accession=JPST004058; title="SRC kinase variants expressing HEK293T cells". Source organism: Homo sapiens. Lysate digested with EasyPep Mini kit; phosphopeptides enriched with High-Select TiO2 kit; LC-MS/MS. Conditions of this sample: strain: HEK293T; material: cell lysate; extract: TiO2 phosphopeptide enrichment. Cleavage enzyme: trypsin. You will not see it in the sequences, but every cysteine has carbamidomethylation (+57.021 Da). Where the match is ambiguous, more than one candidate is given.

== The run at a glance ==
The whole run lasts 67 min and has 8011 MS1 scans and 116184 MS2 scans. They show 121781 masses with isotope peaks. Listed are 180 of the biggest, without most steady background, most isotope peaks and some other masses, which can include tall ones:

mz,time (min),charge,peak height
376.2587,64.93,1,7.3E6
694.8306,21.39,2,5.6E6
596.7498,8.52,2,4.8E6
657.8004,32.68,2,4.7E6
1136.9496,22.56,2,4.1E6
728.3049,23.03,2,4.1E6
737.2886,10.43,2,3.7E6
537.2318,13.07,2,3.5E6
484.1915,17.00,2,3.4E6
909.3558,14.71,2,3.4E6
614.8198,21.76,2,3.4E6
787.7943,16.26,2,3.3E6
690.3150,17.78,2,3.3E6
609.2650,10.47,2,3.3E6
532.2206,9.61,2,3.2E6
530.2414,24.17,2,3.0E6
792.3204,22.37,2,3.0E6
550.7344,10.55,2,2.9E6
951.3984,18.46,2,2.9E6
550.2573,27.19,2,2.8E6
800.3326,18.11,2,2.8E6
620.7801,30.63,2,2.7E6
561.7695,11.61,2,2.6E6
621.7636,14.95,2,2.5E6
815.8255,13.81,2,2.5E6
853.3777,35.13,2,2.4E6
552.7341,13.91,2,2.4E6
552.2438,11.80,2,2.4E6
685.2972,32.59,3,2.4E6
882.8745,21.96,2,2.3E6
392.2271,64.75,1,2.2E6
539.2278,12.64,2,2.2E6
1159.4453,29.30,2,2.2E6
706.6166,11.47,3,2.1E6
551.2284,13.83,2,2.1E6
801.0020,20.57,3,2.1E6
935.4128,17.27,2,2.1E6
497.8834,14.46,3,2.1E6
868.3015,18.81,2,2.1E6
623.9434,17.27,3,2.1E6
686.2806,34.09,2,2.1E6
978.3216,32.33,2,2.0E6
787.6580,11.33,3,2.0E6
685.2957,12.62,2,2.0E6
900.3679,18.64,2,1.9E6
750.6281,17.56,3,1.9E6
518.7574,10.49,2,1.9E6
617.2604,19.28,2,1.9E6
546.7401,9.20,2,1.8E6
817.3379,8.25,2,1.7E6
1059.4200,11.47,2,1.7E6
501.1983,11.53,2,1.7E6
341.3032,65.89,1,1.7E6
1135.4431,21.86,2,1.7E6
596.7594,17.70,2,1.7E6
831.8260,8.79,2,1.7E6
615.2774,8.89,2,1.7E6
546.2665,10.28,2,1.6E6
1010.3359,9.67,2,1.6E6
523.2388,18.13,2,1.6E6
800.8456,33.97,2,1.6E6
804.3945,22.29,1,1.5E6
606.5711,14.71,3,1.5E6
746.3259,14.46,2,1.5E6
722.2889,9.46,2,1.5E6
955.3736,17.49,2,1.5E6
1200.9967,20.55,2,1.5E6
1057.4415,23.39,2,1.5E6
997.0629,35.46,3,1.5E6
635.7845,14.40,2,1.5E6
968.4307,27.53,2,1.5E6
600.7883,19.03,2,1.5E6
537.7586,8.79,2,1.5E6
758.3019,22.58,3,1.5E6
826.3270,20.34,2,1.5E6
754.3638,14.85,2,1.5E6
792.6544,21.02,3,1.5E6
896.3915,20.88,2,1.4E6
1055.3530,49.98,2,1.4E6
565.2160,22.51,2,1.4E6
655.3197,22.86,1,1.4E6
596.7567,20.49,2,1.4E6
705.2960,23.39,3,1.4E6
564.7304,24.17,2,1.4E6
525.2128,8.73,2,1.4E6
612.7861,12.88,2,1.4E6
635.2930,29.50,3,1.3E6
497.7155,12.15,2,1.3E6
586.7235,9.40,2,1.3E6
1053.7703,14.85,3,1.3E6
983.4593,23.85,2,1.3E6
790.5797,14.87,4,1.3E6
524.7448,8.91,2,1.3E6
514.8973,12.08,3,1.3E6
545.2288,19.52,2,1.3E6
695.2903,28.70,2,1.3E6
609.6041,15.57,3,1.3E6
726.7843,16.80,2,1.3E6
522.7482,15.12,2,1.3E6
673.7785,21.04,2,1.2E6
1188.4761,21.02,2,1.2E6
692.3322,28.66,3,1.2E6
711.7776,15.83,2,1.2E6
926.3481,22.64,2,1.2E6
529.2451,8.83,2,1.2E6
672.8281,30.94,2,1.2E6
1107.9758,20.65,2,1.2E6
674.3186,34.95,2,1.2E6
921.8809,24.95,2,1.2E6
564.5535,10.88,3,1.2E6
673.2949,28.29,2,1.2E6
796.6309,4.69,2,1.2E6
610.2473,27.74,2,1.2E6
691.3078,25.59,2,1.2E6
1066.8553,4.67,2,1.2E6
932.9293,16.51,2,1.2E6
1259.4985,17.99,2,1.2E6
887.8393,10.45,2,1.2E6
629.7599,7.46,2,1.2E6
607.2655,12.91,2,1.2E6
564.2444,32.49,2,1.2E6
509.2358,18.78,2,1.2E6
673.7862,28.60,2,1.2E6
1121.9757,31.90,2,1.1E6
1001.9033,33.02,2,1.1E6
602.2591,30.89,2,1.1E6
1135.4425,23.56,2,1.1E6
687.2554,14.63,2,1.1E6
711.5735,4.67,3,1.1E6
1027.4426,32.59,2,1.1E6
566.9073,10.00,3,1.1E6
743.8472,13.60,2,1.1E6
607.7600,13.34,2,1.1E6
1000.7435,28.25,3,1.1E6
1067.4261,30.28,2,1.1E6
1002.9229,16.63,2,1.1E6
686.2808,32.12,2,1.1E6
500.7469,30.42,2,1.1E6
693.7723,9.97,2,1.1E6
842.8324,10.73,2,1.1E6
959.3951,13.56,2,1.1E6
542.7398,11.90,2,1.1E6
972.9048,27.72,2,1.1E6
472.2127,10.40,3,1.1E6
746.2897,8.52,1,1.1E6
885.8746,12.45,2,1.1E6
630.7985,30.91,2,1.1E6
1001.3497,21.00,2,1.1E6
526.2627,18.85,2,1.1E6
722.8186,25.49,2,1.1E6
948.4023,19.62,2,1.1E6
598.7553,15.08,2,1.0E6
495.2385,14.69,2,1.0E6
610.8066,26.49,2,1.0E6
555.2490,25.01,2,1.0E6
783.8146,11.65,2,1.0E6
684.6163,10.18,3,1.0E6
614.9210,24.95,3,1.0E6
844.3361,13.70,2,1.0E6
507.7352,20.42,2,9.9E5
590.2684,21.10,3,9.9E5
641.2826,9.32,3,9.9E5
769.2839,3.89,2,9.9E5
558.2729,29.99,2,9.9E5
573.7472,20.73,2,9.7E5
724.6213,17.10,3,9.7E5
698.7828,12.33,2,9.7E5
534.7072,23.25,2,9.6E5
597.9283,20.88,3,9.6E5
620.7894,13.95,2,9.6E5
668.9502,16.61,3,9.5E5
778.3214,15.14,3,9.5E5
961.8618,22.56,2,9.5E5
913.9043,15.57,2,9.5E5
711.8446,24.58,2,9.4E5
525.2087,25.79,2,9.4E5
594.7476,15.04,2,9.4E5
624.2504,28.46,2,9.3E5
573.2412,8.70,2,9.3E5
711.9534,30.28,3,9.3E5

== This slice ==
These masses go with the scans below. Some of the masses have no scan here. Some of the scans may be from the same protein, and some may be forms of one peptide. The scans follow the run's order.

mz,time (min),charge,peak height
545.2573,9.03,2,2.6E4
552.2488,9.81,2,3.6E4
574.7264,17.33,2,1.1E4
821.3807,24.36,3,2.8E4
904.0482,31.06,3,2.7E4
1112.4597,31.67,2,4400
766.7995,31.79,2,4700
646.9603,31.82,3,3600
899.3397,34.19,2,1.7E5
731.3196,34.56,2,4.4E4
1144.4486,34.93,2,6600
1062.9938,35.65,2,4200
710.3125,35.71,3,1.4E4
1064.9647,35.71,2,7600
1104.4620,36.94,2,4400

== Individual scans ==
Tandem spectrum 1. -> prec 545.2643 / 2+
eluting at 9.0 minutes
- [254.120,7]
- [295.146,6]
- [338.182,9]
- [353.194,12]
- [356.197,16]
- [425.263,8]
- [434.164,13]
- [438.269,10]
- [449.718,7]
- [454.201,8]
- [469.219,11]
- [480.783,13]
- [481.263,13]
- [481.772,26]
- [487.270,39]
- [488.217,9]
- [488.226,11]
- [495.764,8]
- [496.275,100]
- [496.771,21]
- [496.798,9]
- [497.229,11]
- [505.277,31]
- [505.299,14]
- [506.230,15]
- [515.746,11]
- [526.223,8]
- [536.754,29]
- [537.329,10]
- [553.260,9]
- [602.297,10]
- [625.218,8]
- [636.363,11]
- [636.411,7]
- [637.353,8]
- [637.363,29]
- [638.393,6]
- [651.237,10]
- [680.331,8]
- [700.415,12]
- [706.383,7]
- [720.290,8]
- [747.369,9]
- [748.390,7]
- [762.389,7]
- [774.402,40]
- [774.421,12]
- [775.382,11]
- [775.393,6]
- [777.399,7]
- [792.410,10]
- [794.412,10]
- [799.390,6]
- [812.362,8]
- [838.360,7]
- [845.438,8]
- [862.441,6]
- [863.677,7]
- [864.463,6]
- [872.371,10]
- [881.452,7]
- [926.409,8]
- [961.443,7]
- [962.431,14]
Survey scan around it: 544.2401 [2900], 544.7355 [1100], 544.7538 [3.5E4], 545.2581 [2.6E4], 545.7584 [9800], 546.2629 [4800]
Assignments:
precursor-H3PO4++	496.275
precursor-NH3++	536.754
b4-H3PO4	356.197
y6-H3PO4++	353.194
y5	636.363
y7-H3PO4	792.410
y7-H2O	872.371
y3	425.263
y8	961.443
y2-NH3	295.146
ID: KASS(ph)PNLHR
P(correct): 95%
Not ruled out: n/a
Protein: Serine/threonine-protein kinase Nek3 (NEK3, P51956)

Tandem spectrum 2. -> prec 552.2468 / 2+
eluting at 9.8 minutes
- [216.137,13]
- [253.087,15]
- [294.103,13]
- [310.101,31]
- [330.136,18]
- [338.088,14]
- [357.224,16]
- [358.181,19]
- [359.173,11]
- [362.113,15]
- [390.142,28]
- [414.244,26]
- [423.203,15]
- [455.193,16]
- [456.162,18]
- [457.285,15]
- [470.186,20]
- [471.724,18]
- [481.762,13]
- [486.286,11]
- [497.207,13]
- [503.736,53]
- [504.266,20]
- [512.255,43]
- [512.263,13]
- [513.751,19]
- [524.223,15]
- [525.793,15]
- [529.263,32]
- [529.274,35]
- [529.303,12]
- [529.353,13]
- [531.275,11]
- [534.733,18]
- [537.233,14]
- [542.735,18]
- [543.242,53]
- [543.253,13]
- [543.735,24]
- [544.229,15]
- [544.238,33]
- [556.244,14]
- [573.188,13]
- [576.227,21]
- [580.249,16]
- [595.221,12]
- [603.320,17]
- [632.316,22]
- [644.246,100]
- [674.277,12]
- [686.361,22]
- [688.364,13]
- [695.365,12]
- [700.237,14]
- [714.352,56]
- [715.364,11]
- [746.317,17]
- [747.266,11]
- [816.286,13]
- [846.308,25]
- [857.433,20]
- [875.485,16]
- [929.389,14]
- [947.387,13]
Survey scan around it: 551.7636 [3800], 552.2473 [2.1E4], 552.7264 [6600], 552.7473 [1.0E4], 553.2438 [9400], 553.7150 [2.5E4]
Assignments:
b7	714.352
precursor-H2O++	543.242
b5	529.274
y2	390.142
b4	414.244
precursor-NH3++	543.735
a7	686.361
b8-H2O++	470.186
b3	357.224
y8	947.387
y6	747.266
ID: RSIGDGQY(ph)K
P(correct): 98%
Not ruled out: n/a
Protein: Integrin-linked kinase-associated serine/threonine phosphatase 2C (ILKAP, Q9H0C8)

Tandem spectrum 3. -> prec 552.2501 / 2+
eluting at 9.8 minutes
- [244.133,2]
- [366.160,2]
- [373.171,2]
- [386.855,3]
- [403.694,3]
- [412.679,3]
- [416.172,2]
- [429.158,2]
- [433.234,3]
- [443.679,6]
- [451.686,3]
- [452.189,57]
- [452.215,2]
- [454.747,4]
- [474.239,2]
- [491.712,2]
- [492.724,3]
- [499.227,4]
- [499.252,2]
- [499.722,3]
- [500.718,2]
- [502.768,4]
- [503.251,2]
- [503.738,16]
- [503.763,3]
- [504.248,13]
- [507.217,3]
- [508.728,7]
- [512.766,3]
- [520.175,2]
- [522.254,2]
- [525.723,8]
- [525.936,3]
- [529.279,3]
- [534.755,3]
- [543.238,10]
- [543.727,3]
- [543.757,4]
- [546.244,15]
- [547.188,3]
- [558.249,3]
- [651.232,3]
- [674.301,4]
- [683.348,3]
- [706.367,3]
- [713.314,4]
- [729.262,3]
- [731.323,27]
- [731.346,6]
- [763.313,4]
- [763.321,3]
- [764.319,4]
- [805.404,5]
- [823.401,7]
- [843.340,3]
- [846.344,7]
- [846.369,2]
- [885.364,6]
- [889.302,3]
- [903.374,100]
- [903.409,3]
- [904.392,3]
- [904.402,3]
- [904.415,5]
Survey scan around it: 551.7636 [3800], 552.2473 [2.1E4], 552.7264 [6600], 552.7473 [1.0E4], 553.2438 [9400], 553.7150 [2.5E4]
Assignments:
y7	903.374
y7++	452.189
y5	731.323
y3	546.244
precursor-H2O++	543.238
y8++	508.728
y6	846.344
y7-H2O	885.364
y7-NH3++	443.679
y4	674.301
y8-H2O++	499.722
b6	558.249
precursor-NH3++	543.727
precursor-H3PO4++	503.251
b4	373.171
y5++	366.160
ID: SIGDGQY(ph)KR
P(correct): 99%
Not ruled out: n/a
Protein: Integrin-linked kinase-associated serine/threonine phosphatase 2C (ILKAP, Q9H0C8)

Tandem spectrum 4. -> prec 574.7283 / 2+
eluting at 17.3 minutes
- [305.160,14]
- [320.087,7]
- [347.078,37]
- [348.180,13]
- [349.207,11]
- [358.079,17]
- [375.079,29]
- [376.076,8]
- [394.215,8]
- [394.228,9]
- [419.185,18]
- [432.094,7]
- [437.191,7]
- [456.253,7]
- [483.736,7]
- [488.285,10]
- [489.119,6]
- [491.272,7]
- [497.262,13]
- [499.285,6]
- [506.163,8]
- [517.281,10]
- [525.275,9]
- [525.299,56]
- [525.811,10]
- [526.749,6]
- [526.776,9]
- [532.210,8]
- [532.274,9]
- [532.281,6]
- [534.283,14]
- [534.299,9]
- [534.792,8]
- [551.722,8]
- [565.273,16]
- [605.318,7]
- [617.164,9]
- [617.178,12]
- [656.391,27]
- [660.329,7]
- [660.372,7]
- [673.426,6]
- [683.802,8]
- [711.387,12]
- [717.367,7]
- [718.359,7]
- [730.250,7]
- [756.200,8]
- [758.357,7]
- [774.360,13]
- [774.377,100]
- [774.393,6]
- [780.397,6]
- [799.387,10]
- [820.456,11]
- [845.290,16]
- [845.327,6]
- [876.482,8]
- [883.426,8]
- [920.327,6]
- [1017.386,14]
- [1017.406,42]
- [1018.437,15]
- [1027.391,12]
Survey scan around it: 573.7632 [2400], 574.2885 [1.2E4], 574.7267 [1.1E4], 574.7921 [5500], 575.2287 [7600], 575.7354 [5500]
Assignments:
y7	774.377
y8	1017.406
a2	347.078
b2	375.079
y3	419.185
int. Y(ph)GG	358.079
b7	845.290
b5	617.178
y4	532.274
b3	432.094
b6	730.250
y5	660.329
b4	489.119
ID: MY(ph)GGQIDER
P(correct): 99%
Not ruled out: n/a
Protein: Serine/threonine-protein kinase SIK3 (SIK3, Q9Y2K2)

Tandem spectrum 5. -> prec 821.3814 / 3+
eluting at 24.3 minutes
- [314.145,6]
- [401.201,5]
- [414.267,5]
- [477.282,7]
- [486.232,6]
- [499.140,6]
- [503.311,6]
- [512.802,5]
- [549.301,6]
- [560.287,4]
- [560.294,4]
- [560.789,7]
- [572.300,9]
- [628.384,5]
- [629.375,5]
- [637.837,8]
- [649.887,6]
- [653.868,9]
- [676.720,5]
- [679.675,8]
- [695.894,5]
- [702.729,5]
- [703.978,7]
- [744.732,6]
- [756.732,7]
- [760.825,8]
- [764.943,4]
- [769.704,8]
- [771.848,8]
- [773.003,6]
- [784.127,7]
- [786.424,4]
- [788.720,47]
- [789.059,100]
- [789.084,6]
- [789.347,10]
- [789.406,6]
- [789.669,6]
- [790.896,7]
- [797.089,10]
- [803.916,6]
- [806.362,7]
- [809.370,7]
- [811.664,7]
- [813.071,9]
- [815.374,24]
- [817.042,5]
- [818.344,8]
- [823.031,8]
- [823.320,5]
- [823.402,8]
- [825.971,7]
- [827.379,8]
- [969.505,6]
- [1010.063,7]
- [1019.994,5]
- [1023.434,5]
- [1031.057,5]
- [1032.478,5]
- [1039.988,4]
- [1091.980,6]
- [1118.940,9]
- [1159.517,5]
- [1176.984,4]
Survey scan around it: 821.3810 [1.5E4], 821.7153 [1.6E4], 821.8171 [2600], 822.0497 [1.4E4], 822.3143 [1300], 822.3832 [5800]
Assignments:
precursor-H3PO4+++ isotope	789.059
precursor-H3PO4+++	788.720
precursor-H2O+++	815.374
b15++	827.379
y17-H3PO4++	969.505
b19-H2O++	1091.980
y5	628.384
y19++	1159.517
y9++	560.287
ID: SGTT(ph)PKPVINST(ph)PGRT(ph)PLRDK
P(correct): 10%
Not ruled out: S(ph)GTT(ph)PKPVINSTPGRT(ph)PLRDK (10%); SGTT(ph)PKPVINS(ph)TPGRT(ph)PLRDK (5%); S(ph)GT(ph)T(ph)PKPVINSTPGRTPLRDK (5%)
Protein: Cell division cycle 5-like protein (CDC5L, Q99459), if the peptide is right

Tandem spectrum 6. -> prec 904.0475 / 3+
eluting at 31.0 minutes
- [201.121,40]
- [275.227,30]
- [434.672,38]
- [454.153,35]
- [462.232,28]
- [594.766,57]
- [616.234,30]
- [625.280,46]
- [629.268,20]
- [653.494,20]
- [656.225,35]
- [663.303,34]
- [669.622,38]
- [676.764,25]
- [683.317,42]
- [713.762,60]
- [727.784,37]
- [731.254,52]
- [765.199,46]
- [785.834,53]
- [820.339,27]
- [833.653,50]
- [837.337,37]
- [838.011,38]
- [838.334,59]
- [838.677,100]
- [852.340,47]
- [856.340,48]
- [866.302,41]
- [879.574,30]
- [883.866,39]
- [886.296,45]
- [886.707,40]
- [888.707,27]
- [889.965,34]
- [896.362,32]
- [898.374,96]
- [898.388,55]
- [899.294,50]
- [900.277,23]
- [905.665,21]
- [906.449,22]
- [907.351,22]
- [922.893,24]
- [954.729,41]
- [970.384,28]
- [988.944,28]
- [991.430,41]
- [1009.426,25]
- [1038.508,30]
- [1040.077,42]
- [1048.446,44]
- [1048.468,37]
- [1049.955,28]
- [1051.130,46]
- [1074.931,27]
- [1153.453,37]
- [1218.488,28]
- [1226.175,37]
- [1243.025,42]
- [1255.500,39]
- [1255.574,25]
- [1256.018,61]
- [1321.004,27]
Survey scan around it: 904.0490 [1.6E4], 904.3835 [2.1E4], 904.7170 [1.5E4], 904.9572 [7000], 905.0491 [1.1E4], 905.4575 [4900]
Assignments:
precursor-NH3+++	898.374
y12++	852.340
b2	201.121
y20++	1255.500
y20+++	837.337
y18++	1153.453
y4	616.234
b5	462.232
y19-NH3++	1218.488
ID: TVGFGTNNSEHITY(ph)LEHNPY(ph)EK
P(correct): 90%
Not ruled out: n/a
Protein: Cell division cycle 5-like protein (CDC5L, Q99459)

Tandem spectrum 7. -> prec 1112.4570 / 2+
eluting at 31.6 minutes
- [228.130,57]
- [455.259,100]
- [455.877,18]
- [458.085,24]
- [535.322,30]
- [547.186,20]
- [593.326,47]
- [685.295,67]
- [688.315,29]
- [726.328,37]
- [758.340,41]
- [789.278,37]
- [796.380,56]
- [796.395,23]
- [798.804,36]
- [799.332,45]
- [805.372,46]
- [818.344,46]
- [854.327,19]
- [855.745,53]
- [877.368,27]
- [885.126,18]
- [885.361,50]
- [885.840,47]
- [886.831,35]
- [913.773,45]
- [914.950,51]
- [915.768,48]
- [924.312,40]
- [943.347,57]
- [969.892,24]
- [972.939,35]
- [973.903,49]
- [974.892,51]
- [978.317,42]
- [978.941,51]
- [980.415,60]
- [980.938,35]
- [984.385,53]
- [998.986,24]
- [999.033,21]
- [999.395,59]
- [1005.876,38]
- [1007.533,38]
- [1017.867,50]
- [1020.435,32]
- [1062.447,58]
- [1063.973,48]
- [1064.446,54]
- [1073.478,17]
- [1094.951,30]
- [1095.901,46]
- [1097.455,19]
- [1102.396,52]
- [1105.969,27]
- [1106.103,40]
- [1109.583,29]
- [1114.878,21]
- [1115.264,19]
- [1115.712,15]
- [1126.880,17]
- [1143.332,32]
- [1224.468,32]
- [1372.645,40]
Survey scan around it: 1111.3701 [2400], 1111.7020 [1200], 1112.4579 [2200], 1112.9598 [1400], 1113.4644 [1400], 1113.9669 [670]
Assignments:
b4	455.259
b2	228.130
b7	796.380
y5	593.326
y10	1224.468
ID: LNINPEDGM(ox)ADY(ph)SDPSYVK
P(correct): 75%
Not ruled out: LNINPEDGM(ox)ADYS(ph)DPSYVK (15%)
Protein: Cell division cycle 5-like protein (CDC5L, Q99459)

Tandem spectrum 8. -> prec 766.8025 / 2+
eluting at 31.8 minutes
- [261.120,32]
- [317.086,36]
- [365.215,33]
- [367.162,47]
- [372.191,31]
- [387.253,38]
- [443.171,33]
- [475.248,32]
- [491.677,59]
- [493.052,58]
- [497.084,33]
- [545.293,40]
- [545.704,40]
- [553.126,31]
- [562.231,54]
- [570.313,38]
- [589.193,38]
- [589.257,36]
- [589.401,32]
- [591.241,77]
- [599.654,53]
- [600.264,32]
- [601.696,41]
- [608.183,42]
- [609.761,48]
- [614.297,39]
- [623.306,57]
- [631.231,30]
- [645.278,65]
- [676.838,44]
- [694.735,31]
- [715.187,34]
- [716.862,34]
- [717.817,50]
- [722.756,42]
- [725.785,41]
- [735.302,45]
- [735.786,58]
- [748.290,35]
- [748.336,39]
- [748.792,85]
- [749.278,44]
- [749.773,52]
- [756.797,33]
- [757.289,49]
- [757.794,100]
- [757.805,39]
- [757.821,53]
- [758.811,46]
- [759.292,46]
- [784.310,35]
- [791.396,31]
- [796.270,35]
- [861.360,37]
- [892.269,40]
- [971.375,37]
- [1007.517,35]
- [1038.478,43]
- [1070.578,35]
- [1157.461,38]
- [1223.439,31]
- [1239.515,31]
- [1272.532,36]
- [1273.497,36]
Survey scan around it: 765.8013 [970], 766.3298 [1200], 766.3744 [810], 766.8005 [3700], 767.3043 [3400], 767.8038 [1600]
Assignments:
precursor-H2O++	757.794
b5-H2O	645.278
b4	562.231
precursor-H3PO4++	717.817
y8	1157.461
y7	971.375
b2	261.120
b9	1223.439
ID: PYDWTY(ph)TTDYK
P(correct): 50%
Not ruled out: n/a
Protein: TIP41-like protein (TIPRL, O75663), if the peptide is right

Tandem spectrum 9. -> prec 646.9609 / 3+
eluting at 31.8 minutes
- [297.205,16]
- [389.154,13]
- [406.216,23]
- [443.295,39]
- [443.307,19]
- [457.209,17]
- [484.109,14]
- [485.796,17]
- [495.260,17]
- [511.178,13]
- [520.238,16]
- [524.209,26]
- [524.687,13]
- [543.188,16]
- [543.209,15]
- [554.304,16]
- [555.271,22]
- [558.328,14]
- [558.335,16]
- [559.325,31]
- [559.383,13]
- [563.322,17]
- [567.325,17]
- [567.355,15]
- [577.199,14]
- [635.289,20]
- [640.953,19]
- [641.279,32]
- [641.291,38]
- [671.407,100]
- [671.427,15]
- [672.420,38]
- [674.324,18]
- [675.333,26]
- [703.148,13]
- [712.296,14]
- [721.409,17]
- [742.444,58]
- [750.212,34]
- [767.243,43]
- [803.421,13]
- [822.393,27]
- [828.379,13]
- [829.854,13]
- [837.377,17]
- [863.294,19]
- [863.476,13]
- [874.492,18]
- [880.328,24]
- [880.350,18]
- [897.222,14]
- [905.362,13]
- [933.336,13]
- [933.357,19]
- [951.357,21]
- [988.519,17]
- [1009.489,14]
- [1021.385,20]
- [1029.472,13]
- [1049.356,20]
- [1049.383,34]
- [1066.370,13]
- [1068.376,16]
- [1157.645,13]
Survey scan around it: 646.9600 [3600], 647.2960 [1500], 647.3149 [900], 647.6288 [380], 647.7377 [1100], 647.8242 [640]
Assignments:
y6	671.407
y7	742.444
b5	767.243
y4	443.295
precursor-H2O+++ isotope	641.291
b5-NH3	750.212
precursor-NH3+++	641.279
b4	524.209
b6	880.328
b7	951.357
b8-NH3	1049.356
b6-NH3	863.294
b7-H2O	933.357
precursor-H2O+++	640.953
y14++	837.377
y9	988.519
int. Y(ph)IAD	543.188
y5	558.328
b8-H2O++	524.687
y14-H2O++	828.379
b8	1066.370
ID: QHEEY(ph)IADMALDPAKK
P(correct): 99%
Not ruled out: n/a
Protein: WD repeat-containing protein 55 (WDR55, Q9H6Y2)

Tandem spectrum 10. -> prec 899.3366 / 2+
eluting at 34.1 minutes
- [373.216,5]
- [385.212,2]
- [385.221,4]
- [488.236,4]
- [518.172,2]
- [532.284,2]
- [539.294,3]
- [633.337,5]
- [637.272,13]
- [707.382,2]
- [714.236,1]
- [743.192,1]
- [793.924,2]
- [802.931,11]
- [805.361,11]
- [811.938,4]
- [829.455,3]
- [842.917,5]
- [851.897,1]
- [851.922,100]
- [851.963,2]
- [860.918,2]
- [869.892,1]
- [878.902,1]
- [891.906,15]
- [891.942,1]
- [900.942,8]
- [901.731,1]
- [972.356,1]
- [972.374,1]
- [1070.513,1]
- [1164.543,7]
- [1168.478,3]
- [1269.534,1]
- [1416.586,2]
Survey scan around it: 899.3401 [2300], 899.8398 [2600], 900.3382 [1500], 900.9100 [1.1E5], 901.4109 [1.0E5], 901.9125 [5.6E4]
Assignments:
b5	637.272
y3	385.221
b5-H3PO4	539.294
y10	1416.586
ID: T(ph)EAVRCEY(ph)EDTHK
P(correct): 30%
Not ruled out: n/a
Protein: Protein phosphatase 2C-like domain-containing protein 1 (PP2D1, A8MPX8), if the peptide is right

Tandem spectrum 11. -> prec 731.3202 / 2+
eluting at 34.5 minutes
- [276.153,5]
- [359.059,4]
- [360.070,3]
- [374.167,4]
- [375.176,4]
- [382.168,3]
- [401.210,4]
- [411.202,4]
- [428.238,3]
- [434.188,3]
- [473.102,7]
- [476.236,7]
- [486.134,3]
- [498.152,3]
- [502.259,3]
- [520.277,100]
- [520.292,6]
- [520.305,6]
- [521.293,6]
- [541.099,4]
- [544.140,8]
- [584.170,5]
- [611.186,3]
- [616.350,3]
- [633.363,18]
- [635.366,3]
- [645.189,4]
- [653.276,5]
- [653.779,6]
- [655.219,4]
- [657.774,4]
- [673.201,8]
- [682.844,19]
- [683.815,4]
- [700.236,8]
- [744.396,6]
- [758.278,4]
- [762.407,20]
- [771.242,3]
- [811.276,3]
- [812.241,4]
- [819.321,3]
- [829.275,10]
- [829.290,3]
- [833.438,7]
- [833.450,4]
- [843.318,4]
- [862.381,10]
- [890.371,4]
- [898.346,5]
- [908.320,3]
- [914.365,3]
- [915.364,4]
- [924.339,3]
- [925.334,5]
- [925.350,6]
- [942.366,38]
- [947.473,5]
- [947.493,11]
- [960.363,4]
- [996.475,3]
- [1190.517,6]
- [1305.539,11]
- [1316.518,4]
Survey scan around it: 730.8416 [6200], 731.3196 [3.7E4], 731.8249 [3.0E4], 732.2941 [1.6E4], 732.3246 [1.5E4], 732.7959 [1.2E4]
Assignments:
y4	520.277
b8	942.366
y6	762.407
y5	633.363
y8	947.493
y10	1305.539
b7	829.275
b6	700.236
y7	833.438
y9	1190.517
y6-H2O	744.396
y10++ isotope	653.779
b8-NH3	925.334
y2	276.153
y10++	653.276
b7-H2O	811.276
b5-H2O	611.186
a8	914.365
ID: GVDY(ph)NAEIPFEK
P(correct): 99%
Not ruled out: n/a
Protein: Cell division cycle 5-like protein (CDC5L, Q99459)

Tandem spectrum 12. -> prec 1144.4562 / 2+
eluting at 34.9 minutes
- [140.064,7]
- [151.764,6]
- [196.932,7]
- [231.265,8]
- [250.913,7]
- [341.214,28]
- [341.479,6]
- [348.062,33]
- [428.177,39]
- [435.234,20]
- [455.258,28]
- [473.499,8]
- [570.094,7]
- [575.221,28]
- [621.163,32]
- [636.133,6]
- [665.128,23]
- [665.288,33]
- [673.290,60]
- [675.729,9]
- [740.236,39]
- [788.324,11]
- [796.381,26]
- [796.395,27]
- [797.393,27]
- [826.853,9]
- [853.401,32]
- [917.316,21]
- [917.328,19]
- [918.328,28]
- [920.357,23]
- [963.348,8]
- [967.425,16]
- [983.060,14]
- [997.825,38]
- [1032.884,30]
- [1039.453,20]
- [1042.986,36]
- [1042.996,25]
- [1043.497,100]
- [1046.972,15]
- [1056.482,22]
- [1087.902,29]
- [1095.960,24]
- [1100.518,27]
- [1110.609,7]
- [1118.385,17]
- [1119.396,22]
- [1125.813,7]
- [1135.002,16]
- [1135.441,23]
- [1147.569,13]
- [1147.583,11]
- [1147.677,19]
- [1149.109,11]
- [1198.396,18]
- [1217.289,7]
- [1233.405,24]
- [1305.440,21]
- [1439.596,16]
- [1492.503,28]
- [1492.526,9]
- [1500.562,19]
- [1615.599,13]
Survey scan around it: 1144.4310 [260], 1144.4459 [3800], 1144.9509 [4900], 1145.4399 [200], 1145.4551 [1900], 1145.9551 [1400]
Assignments:
y5	673.290
b8	853.401
y18++	1087.902
b3	341.214
y12	1492.503
b4	455.258
b7	796.381
y9	1233.405
precursor-H2O++	1135.441
y8 isotope	1119.396
y15++	917.316
b13	1500.562
y8	1118.385
b9-NH3	967.425
b14	1615.599
y6	788.324
ID: LNINPEDGMADY(ph)SDPSY(ph)VK
P(correct): 90%
Not ruled out: LNINPEDGMADYS(ph)DPSY(ph)VK (10%)
Protein: Cell division cycle 5-like protein (CDC5L, Q99459)

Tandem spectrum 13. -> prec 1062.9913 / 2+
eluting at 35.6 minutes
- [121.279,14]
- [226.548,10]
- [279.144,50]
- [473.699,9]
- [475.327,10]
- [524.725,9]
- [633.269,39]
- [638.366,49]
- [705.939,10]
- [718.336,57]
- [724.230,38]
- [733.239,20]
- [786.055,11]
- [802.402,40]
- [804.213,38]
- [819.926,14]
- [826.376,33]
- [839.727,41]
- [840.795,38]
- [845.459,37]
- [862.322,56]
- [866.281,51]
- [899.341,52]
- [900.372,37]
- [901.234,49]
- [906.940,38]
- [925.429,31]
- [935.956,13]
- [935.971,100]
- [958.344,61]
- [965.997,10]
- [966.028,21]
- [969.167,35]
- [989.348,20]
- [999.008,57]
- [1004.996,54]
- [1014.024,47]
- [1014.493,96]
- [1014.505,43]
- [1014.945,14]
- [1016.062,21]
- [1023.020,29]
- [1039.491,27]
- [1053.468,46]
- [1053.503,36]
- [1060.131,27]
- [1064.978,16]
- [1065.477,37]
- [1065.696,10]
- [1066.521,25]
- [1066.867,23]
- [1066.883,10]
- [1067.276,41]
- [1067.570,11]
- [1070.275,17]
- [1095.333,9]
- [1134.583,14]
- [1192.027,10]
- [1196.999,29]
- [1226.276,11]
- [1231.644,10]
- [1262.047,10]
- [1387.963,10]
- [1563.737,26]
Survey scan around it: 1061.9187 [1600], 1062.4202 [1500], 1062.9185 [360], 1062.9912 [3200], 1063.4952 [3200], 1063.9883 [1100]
Assignments:
y17++	935.971
b7	899.341
y8	802.402
y14	1563.737
ID: SS(ph)PPLRT(ph)PDVLESSGPAVR
P(correct): 70%
Not ruled out: S(ph)SPPLRT(ph)PDVLESSGPAVR (10%); S(ph)S(ph)PPLRTPDVLESSGPAVR (5%)
Protein: Ribosomal protein S6 kinase alpha-4 (RPS6KA4, O75676)

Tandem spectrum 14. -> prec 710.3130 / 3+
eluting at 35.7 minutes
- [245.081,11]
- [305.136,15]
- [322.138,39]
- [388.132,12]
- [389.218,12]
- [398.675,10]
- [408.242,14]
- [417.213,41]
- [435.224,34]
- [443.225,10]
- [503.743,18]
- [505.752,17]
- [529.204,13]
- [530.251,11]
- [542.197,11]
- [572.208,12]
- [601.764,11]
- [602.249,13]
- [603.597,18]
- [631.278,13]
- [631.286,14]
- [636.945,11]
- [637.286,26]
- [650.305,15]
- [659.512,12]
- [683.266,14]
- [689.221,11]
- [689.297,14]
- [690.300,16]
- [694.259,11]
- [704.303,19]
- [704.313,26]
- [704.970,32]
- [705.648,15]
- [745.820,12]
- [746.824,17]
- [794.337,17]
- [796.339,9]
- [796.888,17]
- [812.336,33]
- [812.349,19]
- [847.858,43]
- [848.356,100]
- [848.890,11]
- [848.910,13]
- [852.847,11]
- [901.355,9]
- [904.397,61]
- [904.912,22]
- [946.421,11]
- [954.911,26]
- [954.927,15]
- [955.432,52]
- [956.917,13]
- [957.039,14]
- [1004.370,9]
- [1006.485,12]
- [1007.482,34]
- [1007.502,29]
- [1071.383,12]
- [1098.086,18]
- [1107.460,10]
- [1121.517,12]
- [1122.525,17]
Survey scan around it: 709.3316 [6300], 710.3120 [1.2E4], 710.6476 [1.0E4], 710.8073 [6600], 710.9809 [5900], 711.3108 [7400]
Assignments:
y14++	904.397
y13++	847.858
b4-H2O	417.213
b3	322.138
b4	435.224
y12++	812.336
precursor-H2O+++	704.313
y7++	503.743
y10++	690.300
y15++	954.927
y4	683.266
y11-H2O++	745.820
int. EEE	388.132
y8	1121.517
y7	1006.485
y15-NH3++	946.421
y5++	398.675
y5	796.339
ID: GYTLADEEEDPLIY(ph)QHR
P(correct): 99%
Not ruled out: n/a
Protein: Serine/threonine-protein kinase mTOR (MTOR, P42345)

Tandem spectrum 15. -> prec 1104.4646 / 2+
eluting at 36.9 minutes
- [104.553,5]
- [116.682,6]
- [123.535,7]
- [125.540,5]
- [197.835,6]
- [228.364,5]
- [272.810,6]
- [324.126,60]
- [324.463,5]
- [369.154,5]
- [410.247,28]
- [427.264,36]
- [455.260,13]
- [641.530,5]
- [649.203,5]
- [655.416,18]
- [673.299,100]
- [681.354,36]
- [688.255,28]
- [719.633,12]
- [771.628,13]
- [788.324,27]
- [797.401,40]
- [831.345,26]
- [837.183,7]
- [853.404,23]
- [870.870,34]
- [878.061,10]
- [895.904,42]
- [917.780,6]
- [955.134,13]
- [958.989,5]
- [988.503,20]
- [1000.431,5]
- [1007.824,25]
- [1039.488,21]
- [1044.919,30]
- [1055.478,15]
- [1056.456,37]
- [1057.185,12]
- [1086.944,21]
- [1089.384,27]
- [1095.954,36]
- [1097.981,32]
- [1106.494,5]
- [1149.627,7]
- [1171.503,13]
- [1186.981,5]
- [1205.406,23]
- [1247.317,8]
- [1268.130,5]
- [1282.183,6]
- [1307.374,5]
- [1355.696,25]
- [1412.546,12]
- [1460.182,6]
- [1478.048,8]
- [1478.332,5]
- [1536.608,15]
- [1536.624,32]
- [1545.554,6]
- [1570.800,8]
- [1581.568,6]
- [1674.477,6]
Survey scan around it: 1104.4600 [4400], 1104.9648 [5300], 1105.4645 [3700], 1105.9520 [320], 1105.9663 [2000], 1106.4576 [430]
Compared with scan 12, this peptide measures about 79.98 Da lighter. Recurring here: that scan's b4, b8, y5 and y6. Shifted by that mass: scan 12's y12 to 1412.546.
Assignments:
y5	673.299
precursor-NH3++	1095.954
b6	681.354
a4	427.264
y6	788.324
b8	853.404
b10	1055.478
b4	455.260
y12	1412.546
ID: LNINPEDGMADYSDPSY(ph)VK
P(correct): 85%
Not ruled out: n/a
Protein: Cell division cycle 5-like protein (CDC5L, Q99459)

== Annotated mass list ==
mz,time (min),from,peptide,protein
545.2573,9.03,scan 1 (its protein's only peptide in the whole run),KASS(ph)PNLHR,NEK3 (rests on one peptide)
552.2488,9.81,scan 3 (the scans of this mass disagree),SIGDGQY(ph)KR,ILKAP
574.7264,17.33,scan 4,MY(ph)GGQIDER,SIK3
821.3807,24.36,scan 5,SGTT(ph)PKPVINST(ph)PGRT(ph)PLRDK (only a guess),"CDC5L, if the peptide is right"
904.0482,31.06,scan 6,TVGFGTNNSEHITY(ph)LEHNPY(ph)EK,CDC5L
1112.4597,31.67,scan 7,LNINPEDGM(ox)ADY(ph)SDPSYVK (site uncertain),CDC5L
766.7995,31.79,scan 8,PYDWTY(ph)TTDYK (only a guess),"TIPRL, if the peptide is right"
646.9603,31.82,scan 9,QHEEY(ph)IADMALDPAKK,WDR55
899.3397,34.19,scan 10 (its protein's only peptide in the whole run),T(ph)EAVRCEY(ph)EDTHK (only a guess),"PP2D1, if the peptide is right (rests on one peptide)"
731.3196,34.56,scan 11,GVDY(ph)NAEIPFEK,CDC5L
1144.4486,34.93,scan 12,LNINPEDGMADY(ph)SDPSY(ph)VK (site uncertain),CDC5L
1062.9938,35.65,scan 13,SS(ph)PPLRT(ph)PDVLESSGPAVR (site uncertain),RPS6KA4
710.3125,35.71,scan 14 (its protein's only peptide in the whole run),GYTLADEEEDPLIY(ph)QHR,MTOR (rests on one peptide)
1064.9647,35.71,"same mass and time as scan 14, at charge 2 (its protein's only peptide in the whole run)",GYTLADEEEDPLIY(ph)QHR,MTOR (rests on one peptide)
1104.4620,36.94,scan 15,LNINPEDGMADYSDPSY(ph)VK,CDC5L

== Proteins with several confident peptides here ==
- Scans 2 and 3: 2 peptides of Integrin-linked kinase-associated serine/threonine phosphatase 2C (ILKAP, Q9H0C8). These scans cover residues 291-300 of its 392 residues.
- Scans 6, 7, 11, 12 and 15: 3 peptides of Cell division cycle 5-like protein (CDC5L, Q99459). These scans cover residues 207-218, 448-466 and 602-623 of its 802 residues. Scan 5 may belong here too.